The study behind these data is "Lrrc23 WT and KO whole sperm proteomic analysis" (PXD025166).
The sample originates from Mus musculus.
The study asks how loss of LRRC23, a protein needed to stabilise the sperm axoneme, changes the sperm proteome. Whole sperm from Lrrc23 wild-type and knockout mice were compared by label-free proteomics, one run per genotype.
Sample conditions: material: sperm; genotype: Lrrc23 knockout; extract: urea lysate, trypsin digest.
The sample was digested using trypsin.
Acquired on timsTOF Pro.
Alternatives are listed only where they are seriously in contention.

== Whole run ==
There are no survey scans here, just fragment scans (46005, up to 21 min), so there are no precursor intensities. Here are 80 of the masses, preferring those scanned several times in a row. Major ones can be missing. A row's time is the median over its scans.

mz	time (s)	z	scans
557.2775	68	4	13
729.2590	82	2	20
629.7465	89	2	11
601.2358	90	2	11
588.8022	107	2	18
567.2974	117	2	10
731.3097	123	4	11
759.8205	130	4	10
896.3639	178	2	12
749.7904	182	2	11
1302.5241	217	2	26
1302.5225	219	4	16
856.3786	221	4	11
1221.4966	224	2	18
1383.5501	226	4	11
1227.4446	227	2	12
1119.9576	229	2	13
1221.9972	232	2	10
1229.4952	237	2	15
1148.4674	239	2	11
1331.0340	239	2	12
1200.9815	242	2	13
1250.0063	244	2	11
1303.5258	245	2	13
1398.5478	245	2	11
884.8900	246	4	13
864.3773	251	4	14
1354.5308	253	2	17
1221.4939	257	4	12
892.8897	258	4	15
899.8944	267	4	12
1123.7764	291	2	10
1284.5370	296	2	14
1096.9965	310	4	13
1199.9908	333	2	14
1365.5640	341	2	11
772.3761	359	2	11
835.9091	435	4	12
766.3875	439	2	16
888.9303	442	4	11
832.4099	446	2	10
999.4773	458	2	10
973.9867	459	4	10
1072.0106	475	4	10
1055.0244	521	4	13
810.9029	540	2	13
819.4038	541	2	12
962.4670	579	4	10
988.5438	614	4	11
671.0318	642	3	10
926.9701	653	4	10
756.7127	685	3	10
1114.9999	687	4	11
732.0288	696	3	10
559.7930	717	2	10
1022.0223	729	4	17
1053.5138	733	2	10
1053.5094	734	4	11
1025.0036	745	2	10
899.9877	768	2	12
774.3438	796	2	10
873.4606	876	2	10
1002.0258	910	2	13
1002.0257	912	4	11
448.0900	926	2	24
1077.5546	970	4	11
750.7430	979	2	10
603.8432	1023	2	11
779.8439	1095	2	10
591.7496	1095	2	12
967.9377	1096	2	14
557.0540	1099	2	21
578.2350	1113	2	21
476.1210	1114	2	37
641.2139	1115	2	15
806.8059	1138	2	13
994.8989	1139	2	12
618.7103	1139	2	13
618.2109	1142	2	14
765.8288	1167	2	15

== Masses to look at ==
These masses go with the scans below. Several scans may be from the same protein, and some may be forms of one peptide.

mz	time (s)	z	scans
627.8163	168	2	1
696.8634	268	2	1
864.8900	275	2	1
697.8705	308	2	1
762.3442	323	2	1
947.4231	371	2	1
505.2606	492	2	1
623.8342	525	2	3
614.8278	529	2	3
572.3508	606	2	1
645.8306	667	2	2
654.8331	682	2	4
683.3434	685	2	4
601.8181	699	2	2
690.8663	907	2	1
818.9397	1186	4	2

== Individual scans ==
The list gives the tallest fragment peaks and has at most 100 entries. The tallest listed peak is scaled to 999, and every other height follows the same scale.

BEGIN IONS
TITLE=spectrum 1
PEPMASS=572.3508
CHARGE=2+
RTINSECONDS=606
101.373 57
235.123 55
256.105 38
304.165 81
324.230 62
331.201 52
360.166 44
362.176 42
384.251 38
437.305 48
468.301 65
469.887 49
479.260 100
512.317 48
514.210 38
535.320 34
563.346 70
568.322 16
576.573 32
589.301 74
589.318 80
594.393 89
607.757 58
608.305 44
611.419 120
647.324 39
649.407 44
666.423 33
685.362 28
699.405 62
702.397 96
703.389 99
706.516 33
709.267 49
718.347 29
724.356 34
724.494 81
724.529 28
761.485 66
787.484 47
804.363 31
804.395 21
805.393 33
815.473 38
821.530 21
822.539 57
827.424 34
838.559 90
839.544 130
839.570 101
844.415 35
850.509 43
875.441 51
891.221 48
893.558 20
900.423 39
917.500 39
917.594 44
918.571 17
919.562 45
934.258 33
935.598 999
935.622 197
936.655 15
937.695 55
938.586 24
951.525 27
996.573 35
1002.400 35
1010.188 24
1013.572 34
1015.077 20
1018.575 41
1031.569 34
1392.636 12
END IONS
Annotation:
611.419,y5+
724.494,y6+
935.598,y8+
468.301,y8++
384.251,y3-NH3+
594.393,y5-NH3+
821.530,y7-NH3+
918.571,y8-NH3+
563.346,precursor-H2O++
437.305,int LPIL
535.320,int PNLPI
Possible identities:
- AHPNLPILIR - medium
Protein: NADH dehydrogenase [ubiquinone] 1 alpha subcomplex subunit 2 (Ndufa2, Q9CQ75), if the peptide is right

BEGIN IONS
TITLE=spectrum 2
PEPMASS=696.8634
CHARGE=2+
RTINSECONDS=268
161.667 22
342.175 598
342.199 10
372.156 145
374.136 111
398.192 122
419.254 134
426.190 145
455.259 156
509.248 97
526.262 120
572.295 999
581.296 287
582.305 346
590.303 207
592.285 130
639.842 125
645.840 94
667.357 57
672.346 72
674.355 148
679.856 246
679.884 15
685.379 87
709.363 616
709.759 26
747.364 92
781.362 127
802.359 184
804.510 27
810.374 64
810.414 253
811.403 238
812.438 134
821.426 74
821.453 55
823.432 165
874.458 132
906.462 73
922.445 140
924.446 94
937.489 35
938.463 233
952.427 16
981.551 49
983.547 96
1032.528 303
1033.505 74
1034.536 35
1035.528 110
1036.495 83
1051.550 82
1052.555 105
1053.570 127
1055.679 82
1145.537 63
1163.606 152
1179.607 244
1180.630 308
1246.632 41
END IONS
Annotation:
572.295,y5+
709.363,y6+
810.414,y7+
938.463,y8+
1051.550,y9+
1179.607,y10+
590.303,y10++
639.842,y11++
342.175,b3+
455.259,b4+
821.426,b7+
1032.528,b9+
1246.632,b11+
1034.536,y9-NH3+
581.296,y10-H2O++
1052.555,y9+ iso1
Possible identities:
- (cam)-GVQLQTHPNVDK - fairly high
Protein: Coatomer subunit delta (Arcn1, Q5XJY5)

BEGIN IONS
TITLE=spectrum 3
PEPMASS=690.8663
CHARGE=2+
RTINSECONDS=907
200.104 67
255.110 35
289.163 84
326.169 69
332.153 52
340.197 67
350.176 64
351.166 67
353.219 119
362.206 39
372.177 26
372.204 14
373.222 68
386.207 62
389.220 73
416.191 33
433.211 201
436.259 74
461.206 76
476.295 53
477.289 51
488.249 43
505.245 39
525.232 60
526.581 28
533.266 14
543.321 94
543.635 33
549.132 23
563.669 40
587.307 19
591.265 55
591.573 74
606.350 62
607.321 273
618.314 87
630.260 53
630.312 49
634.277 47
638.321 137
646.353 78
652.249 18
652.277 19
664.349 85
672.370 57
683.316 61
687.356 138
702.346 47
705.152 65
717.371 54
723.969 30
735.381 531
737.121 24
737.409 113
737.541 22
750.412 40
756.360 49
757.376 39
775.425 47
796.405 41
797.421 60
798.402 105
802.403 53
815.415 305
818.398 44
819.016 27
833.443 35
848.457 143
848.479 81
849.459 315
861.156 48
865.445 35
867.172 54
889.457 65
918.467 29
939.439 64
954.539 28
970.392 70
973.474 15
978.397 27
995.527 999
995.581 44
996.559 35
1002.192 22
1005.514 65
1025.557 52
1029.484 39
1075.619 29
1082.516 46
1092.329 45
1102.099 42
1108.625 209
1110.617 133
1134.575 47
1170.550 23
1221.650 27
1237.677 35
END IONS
Annotation:
607.321,y5+
735.381,y6+
848.457,y7+
995.527,y8+
1108.625,y9+
386.207,b3+
533.266,b4+
646.353,b5+
717.371,y6-H2O+
255.110,b2-H2O+
757.376,b6-NH3+
362.206,int TLF
433.211,int MTSL
Possible identities:
- (cam)-NTLFLQMTSLR - medium
Protein: Ighg protein (Ighg, Q91Z05), if the peptide is right

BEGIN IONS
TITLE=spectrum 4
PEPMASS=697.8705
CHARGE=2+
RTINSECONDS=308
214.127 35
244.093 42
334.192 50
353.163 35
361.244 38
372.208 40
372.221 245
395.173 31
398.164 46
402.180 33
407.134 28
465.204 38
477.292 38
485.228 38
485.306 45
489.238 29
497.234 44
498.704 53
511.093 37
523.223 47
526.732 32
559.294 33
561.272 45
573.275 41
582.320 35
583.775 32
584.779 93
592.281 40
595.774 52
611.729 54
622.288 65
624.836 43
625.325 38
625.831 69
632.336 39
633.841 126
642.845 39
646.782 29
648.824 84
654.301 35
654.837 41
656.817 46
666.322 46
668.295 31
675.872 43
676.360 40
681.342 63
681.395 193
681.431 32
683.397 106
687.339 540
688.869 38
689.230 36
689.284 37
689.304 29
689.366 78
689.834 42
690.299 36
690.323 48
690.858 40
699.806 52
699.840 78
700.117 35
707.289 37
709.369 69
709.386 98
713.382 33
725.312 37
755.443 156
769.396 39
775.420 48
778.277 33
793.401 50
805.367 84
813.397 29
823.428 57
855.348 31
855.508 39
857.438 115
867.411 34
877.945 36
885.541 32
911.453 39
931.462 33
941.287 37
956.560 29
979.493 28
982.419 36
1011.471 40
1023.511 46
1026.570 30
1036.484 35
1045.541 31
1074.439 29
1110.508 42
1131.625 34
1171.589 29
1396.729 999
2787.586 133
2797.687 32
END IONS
Annotation:
372.221,y3+
485.306,y4+
755.443,y7+
633.841,y12++
353.163,b3+
1023.511,b10+
582.320,y5-NH3+
681.395,y6-NH3+
624.836,y12-H2O++
625.325,y12-NH3++
523.223,b5-H2O+
622.288,b6-H2O+
688.869,precursor-H2O++
689.366,precursor-NH3++
Possible identities:
- (cam)-AHSSTVGVNLPQK - low
Protein: Phosphoglycerate kinase 2 (Pgk2, P09041), if the peptide is right

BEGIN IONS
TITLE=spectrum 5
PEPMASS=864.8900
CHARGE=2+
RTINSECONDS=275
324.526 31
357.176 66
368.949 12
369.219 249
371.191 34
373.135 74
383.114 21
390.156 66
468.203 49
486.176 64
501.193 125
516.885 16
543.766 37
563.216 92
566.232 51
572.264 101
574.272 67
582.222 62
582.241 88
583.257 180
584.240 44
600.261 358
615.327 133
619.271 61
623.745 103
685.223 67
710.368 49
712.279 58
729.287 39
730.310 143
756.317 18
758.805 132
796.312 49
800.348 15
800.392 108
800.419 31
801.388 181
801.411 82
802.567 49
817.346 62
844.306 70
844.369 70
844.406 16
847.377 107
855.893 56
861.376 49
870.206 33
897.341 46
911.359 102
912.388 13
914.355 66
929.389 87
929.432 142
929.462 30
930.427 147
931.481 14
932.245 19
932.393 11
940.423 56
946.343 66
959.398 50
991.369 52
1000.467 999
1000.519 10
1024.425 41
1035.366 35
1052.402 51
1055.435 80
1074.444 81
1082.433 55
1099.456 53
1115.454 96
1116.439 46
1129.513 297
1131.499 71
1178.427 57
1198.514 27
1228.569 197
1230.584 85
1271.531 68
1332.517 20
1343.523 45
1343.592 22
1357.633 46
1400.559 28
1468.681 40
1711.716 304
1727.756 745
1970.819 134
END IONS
Annotation:
369.219,y3+
800.392,y8+
929.432,y9+
1000.467,y10+
1129.513,y11+
1228.569,y12+
373.135,b3+
501.193,b4+
600.261,b5+
800.348,b7+
929.389,b8+
1115.454,b10+
912.388,y9-NH3+
1468.681,y14-NH3+
582.241,b5-H2O+
712.279,b6-NH3+
911.359,b8-H2O+
1343.523,b13-NH3+
572.264,a5+
855.893,precursor-H2O++
357.176,int EQV
930.427,y9+ iso1
Possible identities:
- DQEQVEAEGESSAPPR - high
Protein: DET1- and DDB1-associated protein 1 (Dda1, Q9D9Z5)

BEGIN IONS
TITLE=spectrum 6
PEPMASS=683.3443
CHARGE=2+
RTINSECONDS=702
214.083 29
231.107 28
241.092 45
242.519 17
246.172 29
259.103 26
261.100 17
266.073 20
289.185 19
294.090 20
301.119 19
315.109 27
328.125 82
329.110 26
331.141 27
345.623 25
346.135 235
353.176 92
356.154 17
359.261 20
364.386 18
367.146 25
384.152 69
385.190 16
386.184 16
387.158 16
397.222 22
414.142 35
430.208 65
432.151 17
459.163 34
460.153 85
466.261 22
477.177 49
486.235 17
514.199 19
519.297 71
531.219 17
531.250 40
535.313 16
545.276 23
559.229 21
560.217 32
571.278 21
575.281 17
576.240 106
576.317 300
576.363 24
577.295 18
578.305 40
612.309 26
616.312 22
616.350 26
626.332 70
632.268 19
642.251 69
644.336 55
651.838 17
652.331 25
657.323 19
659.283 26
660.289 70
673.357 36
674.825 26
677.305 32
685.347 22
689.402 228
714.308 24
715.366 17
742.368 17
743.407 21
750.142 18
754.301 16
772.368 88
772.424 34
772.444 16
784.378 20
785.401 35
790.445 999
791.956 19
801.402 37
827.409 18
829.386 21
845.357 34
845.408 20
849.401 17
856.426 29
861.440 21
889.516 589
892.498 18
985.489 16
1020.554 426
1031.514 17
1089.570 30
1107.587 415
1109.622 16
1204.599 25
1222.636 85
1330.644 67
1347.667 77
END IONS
Annotation:
359.261,y3+
519.297,y4+
576.317,y5+
689.402,y6+
790.445,y7+
889.516,y8+
1020.554,y9+
1107.587,y10+
259.103,b2+
346.135,b3+
477.177,b4+
576.240,b5+
772.444,y7-H2O+
1089.570,y10-H2O+
1204.599,y11-NH3+
241.092,b2-H2O+
328.125,b3-H2O+
329.110,b3-NH3+
459.163,b4-H2O+
460.153,b4-NH3+
659.283,b6-H2O+
772.368,b7-H2O+
829.386,b8-H2O+
231.107,a2+
674.825,precursor-NH3++
331.141,int LGC(cam)
430.208,int GC(cam)LV
Possible identities:
- (cam)-SNSMVTLGC(cam)LVK - medium

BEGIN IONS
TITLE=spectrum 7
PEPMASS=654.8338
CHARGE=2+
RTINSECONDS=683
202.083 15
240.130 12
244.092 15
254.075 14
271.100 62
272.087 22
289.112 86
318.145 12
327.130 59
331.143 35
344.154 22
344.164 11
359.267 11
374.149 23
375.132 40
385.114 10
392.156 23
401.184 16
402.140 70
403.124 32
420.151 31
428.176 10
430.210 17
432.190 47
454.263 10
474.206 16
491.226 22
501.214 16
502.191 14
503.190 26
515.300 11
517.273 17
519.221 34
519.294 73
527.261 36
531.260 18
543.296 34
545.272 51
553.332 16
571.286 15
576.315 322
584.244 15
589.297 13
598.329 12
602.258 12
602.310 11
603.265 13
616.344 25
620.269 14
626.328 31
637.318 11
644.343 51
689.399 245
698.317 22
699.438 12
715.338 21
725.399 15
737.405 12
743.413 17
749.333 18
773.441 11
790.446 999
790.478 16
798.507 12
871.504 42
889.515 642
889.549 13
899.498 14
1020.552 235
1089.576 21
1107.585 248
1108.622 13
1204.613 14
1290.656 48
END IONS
Annotation:
359.267,y3+
519.294,y4+
576.315,y5+
689.399,y6+
790.446,y7+
889.515,y8+
1020.552,y9+
1107.585,y10+
202.083,b2+
289.112,b3+
420.151,b4+
519.221,b5+
620.269,b6+
871.504,y8-H2O+
1089.576,y10-H2O+
602.310,y11-H2O++
271.100,b3-H2O+
272.087,b3-NH3+
402.140,b4-H2O+
403.124,b4-NH3+
501.214,b5-H2O+
502.191,b5-NH3+
602.258,b6-H2O+
715.338,b7-H2O+
392.156,a4+
491.226,a5+
318.145,int SMV
331.143,int LGC(cam)
430.210,int GC(cam)LV
432.190,int NSMV
Possible identities:
- SNSMVTLGC(cam)LVK - high

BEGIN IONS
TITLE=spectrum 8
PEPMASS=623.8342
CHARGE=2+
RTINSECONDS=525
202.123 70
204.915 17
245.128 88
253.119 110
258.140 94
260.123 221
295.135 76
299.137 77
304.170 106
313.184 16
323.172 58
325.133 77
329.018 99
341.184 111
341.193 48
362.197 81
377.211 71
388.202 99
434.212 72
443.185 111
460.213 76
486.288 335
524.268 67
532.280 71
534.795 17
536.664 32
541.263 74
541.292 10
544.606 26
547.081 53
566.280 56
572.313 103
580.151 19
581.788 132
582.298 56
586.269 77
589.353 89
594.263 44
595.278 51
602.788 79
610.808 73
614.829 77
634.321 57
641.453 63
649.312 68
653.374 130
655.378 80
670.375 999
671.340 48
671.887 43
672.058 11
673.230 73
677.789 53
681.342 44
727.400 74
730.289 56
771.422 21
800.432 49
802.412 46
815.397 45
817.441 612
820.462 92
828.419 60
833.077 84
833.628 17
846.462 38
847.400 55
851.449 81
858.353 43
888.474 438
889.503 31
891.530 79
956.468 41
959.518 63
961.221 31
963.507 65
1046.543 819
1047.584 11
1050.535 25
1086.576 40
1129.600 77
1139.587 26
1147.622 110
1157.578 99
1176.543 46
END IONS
Annotation:
486.288,y4+
670.375,y6+
817.441,y7+
888.474,y8+
959.518,y9+
1046.543,y10+
258.140,y2-H2O+
1129.600,y11-H2O+
341.184,b4-H2O+
614.829,precursor-H2O++
245.128,int FP
260.123,int TSA
524.268,int PSPIE
Possible identities:
- VTSAAFPSPIEK - high

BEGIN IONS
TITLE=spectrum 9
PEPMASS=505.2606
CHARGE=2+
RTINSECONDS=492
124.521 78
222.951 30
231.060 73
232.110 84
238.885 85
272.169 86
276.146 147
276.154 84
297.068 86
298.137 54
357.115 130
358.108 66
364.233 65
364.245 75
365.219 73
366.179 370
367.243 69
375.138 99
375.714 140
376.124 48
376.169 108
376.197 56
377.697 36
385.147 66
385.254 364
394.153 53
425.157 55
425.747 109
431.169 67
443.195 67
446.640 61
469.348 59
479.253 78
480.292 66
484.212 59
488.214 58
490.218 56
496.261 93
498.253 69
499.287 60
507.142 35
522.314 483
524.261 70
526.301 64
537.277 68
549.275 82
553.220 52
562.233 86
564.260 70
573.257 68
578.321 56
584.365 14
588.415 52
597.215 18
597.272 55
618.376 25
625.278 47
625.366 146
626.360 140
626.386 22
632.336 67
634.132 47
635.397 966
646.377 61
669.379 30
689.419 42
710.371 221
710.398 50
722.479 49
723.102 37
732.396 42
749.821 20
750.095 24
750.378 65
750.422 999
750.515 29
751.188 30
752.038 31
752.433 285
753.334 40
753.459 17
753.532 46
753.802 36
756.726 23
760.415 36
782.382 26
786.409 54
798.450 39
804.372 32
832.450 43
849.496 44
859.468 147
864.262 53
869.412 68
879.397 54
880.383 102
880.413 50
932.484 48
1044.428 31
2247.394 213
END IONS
Annotation:
272.169,y2+
385.254,y3+
522.314,y4+
635.397,y5+
750.422,y6+
375.714,y6++
375.138,b3+
488.214,b4+
625.278,b5+
367.243,y3-H2O+
618.376,y5-NH3+
357.115,b3-H2O+
358.108,b3-NH3+
232.110,a2+
496.261,precursor-H2O++
364.233,int LHL
Possible identities:
- QMDLHLPR - low
- QDMLHLPR - very low

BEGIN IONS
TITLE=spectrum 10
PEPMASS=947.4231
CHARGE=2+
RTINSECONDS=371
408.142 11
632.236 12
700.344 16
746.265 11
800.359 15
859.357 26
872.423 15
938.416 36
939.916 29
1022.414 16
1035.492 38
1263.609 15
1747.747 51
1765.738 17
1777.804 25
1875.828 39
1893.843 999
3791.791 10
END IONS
Annotation:
872.423,y7+
1035.492,y8+
700.344,y11++
408.142,b3+
632.236,b5+
746.265,b6+
859.357,b7+
1022.414,b8+
1747.747,b14+
938.416,precursor-H2O++
1893.843,precursor+
Possible identities:
- DYESHNLYTC(cam)EVVHK - high

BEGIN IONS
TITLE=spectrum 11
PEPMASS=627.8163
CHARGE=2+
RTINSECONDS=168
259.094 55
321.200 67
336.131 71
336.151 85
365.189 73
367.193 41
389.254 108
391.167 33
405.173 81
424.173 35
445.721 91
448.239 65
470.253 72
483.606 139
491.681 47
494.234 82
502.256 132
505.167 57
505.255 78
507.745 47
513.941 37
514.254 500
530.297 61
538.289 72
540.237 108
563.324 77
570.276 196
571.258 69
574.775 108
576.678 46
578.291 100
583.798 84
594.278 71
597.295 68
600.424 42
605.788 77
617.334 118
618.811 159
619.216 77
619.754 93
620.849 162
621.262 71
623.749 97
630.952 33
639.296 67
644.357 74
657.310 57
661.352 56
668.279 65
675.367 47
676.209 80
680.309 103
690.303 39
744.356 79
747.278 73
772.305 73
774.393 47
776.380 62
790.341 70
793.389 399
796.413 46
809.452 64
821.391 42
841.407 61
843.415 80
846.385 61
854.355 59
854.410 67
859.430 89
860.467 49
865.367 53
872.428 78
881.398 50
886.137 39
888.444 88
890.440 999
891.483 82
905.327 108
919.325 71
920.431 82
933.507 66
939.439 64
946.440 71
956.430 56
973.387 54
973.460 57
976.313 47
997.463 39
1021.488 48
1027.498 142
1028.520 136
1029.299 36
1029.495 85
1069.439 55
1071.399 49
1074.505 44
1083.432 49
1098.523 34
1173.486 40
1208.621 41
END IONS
Annotation:
680.309,y6+
793.389,y7+
890.440,y8+
445.721,y8++
1027.498,y9+
514.254,y9++
578.291,y10++
365.189,b3+
920.431,b8+
1021.488,b9+
872.428,y8-H2O+
505.255,y9-H2O++
644.357,b6-H2O+
618.811,precursor-H2O++
Possible identities:
- VQHPLSEETSK - high
Protein: Fibrous sheath CABYR-binding protein (Fscb, A1EGX6)

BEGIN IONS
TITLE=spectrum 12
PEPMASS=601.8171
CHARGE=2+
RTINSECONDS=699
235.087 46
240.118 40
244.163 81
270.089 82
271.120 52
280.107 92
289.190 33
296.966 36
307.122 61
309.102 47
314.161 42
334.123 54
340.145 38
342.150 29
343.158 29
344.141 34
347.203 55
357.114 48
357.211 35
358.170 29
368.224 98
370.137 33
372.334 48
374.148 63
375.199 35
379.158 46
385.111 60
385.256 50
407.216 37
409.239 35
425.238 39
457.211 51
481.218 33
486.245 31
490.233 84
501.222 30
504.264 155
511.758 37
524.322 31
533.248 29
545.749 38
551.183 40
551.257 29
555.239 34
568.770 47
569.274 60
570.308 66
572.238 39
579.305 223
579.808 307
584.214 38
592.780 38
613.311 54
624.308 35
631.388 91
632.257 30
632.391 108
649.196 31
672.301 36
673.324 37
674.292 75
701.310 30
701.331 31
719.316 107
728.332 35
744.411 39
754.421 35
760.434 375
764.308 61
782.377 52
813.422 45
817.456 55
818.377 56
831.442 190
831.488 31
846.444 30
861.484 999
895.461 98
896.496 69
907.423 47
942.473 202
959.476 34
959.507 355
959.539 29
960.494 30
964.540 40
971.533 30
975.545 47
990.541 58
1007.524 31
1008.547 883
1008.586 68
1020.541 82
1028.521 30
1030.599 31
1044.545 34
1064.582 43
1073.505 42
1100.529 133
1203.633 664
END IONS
Annotation:
385.256,y3+
631.388,y5+
760.434,y6+
861.484,y7+
1008.547,y8+
342.150,b2+
572.238,b4+
719.316,b5+
818.377,b6+
1028.521,b8+
368.224,y3-NH3+
990.541,y8-H2O+
701.310,b5-H2O+
314.161,a2+
Possible identities:
- H(cam)FTEFVPLR - medium
- (cam)-HFTEFVPLR - very low
Protein: V-type proton ATPase catalytic subunit A (Atp6v1a, P50516)

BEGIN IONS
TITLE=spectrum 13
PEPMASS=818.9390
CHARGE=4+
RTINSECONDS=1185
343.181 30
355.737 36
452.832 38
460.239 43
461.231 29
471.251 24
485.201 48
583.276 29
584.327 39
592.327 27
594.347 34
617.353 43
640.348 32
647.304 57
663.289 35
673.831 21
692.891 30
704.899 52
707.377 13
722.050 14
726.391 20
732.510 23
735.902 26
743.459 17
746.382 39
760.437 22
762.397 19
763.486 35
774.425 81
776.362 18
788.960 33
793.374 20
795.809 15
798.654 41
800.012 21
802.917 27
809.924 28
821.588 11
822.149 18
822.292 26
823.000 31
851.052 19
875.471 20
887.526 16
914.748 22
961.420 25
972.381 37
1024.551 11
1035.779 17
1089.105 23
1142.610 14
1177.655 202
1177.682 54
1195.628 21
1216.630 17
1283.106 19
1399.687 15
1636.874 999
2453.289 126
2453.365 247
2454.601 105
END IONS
Annotation:
875.471,y8+
1216.630,y11+
762.397,b13++
1636.874,b14+
809.924,b14-H2O++
Possible identities:
- KDFQM(ox)DVFKILAAILHLGNVQVTTVGNER - low
Protein: Unconventional myosin-Va (Myo5c, E9Q1F5), if the peptide is right

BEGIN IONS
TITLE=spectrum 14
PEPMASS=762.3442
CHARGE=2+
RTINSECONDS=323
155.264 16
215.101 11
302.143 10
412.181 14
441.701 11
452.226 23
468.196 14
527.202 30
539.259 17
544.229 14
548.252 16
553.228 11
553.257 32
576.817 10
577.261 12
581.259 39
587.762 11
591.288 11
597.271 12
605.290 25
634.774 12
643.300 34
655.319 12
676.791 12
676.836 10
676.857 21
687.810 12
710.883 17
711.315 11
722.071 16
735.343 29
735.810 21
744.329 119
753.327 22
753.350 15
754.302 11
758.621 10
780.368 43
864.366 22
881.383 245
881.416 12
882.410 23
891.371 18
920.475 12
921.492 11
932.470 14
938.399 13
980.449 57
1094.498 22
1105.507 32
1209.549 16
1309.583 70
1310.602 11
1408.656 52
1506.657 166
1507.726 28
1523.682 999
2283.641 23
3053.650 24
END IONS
Annotation:
452.226,y3+
581.259,y4+
744.329,y5+
881.383,y6+
980.449,y7+
1094.498,y8+
1309.583,y10+
1408.656,y11+
215.101,b2+
544.229,b5+
643.300,b6+
780.368,b7+
864.366,y6-NH3+
412.181,b4-H2O+
527.202,b5-NH3+
753.350,precursor-H2O++
1523.682,precursor+
Possible identities:
- DVTNNVHYENYR - high
Protein: Septin-7 (Septin7, O55131)

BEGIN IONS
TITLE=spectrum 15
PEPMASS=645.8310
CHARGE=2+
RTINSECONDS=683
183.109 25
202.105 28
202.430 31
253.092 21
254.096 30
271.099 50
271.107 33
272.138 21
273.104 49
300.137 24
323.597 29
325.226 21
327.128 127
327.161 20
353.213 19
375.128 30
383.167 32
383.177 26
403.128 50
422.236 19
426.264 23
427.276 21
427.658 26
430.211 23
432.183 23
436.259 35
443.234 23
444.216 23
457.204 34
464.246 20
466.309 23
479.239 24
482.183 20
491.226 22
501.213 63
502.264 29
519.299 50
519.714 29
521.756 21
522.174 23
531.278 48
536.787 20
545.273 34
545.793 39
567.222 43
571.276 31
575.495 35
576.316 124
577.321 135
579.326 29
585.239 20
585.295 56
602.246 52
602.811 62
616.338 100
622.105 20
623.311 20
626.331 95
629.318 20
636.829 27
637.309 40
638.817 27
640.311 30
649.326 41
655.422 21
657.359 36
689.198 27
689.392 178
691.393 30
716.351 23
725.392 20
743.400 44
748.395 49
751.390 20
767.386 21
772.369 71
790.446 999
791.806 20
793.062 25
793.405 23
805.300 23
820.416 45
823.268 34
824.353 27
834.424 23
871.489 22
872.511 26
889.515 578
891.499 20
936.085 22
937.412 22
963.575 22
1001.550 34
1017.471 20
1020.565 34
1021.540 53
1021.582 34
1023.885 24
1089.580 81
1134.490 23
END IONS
Compared with scan 7, the neutral mass is about 18.01 Da lighter. The peaks in common include that scan's y4+, y5+, y6+, y7+, y8+ and y9+. Shifted by that mass: that scan's b3+ to 271.107, b5+ to 501.213, y10+ to 1089.580.
Annotation:
519.299,y4+
576.316,y5+
689.392,y6+
790.446,y7+
889.515,y8+
1020.565,y9+
1089.580,y10+
271.107,b3+
501.213,b5+
772.369,b8+
502.264,y4-NH3+
436.259,y8-H2O++
536.787,y10-NH3++
253.092,b3-H2O+
585.239,b6-NH3+
636.829,precursor-H2O++
637.309,precursor-NH3++
300.137,int S(-h2o)MV
430.211,int GC(cam)LV
Possible identities:
- SNS(-h2o)MVTLGC(cam)LVK - medium
- S(-h2o)NSMVTLGC(cam)LVK - very low

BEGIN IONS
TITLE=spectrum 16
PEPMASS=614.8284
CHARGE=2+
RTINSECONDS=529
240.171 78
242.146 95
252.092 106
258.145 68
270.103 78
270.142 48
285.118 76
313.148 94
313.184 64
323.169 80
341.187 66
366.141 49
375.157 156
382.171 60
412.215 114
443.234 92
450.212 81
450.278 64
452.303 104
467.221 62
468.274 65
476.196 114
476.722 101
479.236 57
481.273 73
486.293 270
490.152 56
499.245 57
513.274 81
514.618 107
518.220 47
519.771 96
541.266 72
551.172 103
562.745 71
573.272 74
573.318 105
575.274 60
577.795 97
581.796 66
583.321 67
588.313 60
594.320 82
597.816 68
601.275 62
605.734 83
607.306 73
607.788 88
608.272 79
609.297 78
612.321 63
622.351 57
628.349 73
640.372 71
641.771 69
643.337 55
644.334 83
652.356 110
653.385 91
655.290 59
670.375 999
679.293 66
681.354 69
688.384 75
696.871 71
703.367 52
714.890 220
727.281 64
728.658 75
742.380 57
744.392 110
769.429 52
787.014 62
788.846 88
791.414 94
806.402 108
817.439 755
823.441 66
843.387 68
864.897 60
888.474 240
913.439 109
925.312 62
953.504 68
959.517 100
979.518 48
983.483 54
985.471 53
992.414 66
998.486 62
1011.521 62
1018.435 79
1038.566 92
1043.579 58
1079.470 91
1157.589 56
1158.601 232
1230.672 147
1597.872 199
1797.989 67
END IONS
Against scan 8, the neutral mass is about 18.01 Da lighter. Recurring here: that scan's y4+, y6+, y7+, y8+ and y9+.
Annotation:
486.293,y4+
573.318,y5+
670.375,y6+
817.439,y7+
888.474,y8+
959.517,y9+
270.142,b3+
341.187,b4+
412.215,b5+
953.504,b10+
258.145,y2-H2O+
468.274,y4-H2O+
652.356,y6-H2O+
323.169,b4-H2O+
541.266,b6-H2O+
242.146,a3+
313.184,a4+
313.148,int T(-h2o)SAA
Possible identities:
- VT(-h2o)SAAFPSPIEK - low
- VTS(-h2o)AAFPSPIEK - very low

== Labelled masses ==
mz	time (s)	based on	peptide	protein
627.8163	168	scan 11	VQHPLSEETSK	Fscb
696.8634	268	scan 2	(cam)-GVQLQTHPNVDK	Arcn1
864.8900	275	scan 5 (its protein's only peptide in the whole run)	DQEQVEAEGESSAPPR	Dda1 (rests on one peptide)
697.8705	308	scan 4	(cam)-AHSSTVGVNLPQK (only a guess)	Pgk2, if the peptide is right
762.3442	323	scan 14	DVTNNVHYENYR	Septin7
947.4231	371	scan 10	DYESHNLYTC(cam)EVVHK	-
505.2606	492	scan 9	QMDLHLPR (uncertain)	-
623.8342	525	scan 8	VTSAAFPSPIEK	-
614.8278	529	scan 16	VT(-h2o)SAAFPSPIEK (site uncertain)	-
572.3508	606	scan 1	AHPNLPILIR (uncertain)	Ndufa2, if the peptide is right
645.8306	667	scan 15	SNS(-h2o)MVTLGC(cam)LVK (site uncertain)	-
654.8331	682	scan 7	SNSMVTLGC(cam)LVK	-
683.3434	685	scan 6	(cam)-SNSMVTLGC(cam)LVK (uncertain)	-
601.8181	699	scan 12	H(cam)FTEFVPLR (site uncertain)	Atp6v1a
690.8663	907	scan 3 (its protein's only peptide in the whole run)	(cam)-NTLFLQMTSLR (uncertain)	Ighg, if the peptide is right (rests on one peptide)
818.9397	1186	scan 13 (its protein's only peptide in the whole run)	KDFQM(ox)DVFKILAAILHLGNVQVTTVGNER (only a guess)	Myo5c, if the peptide is right (rests on one peptide)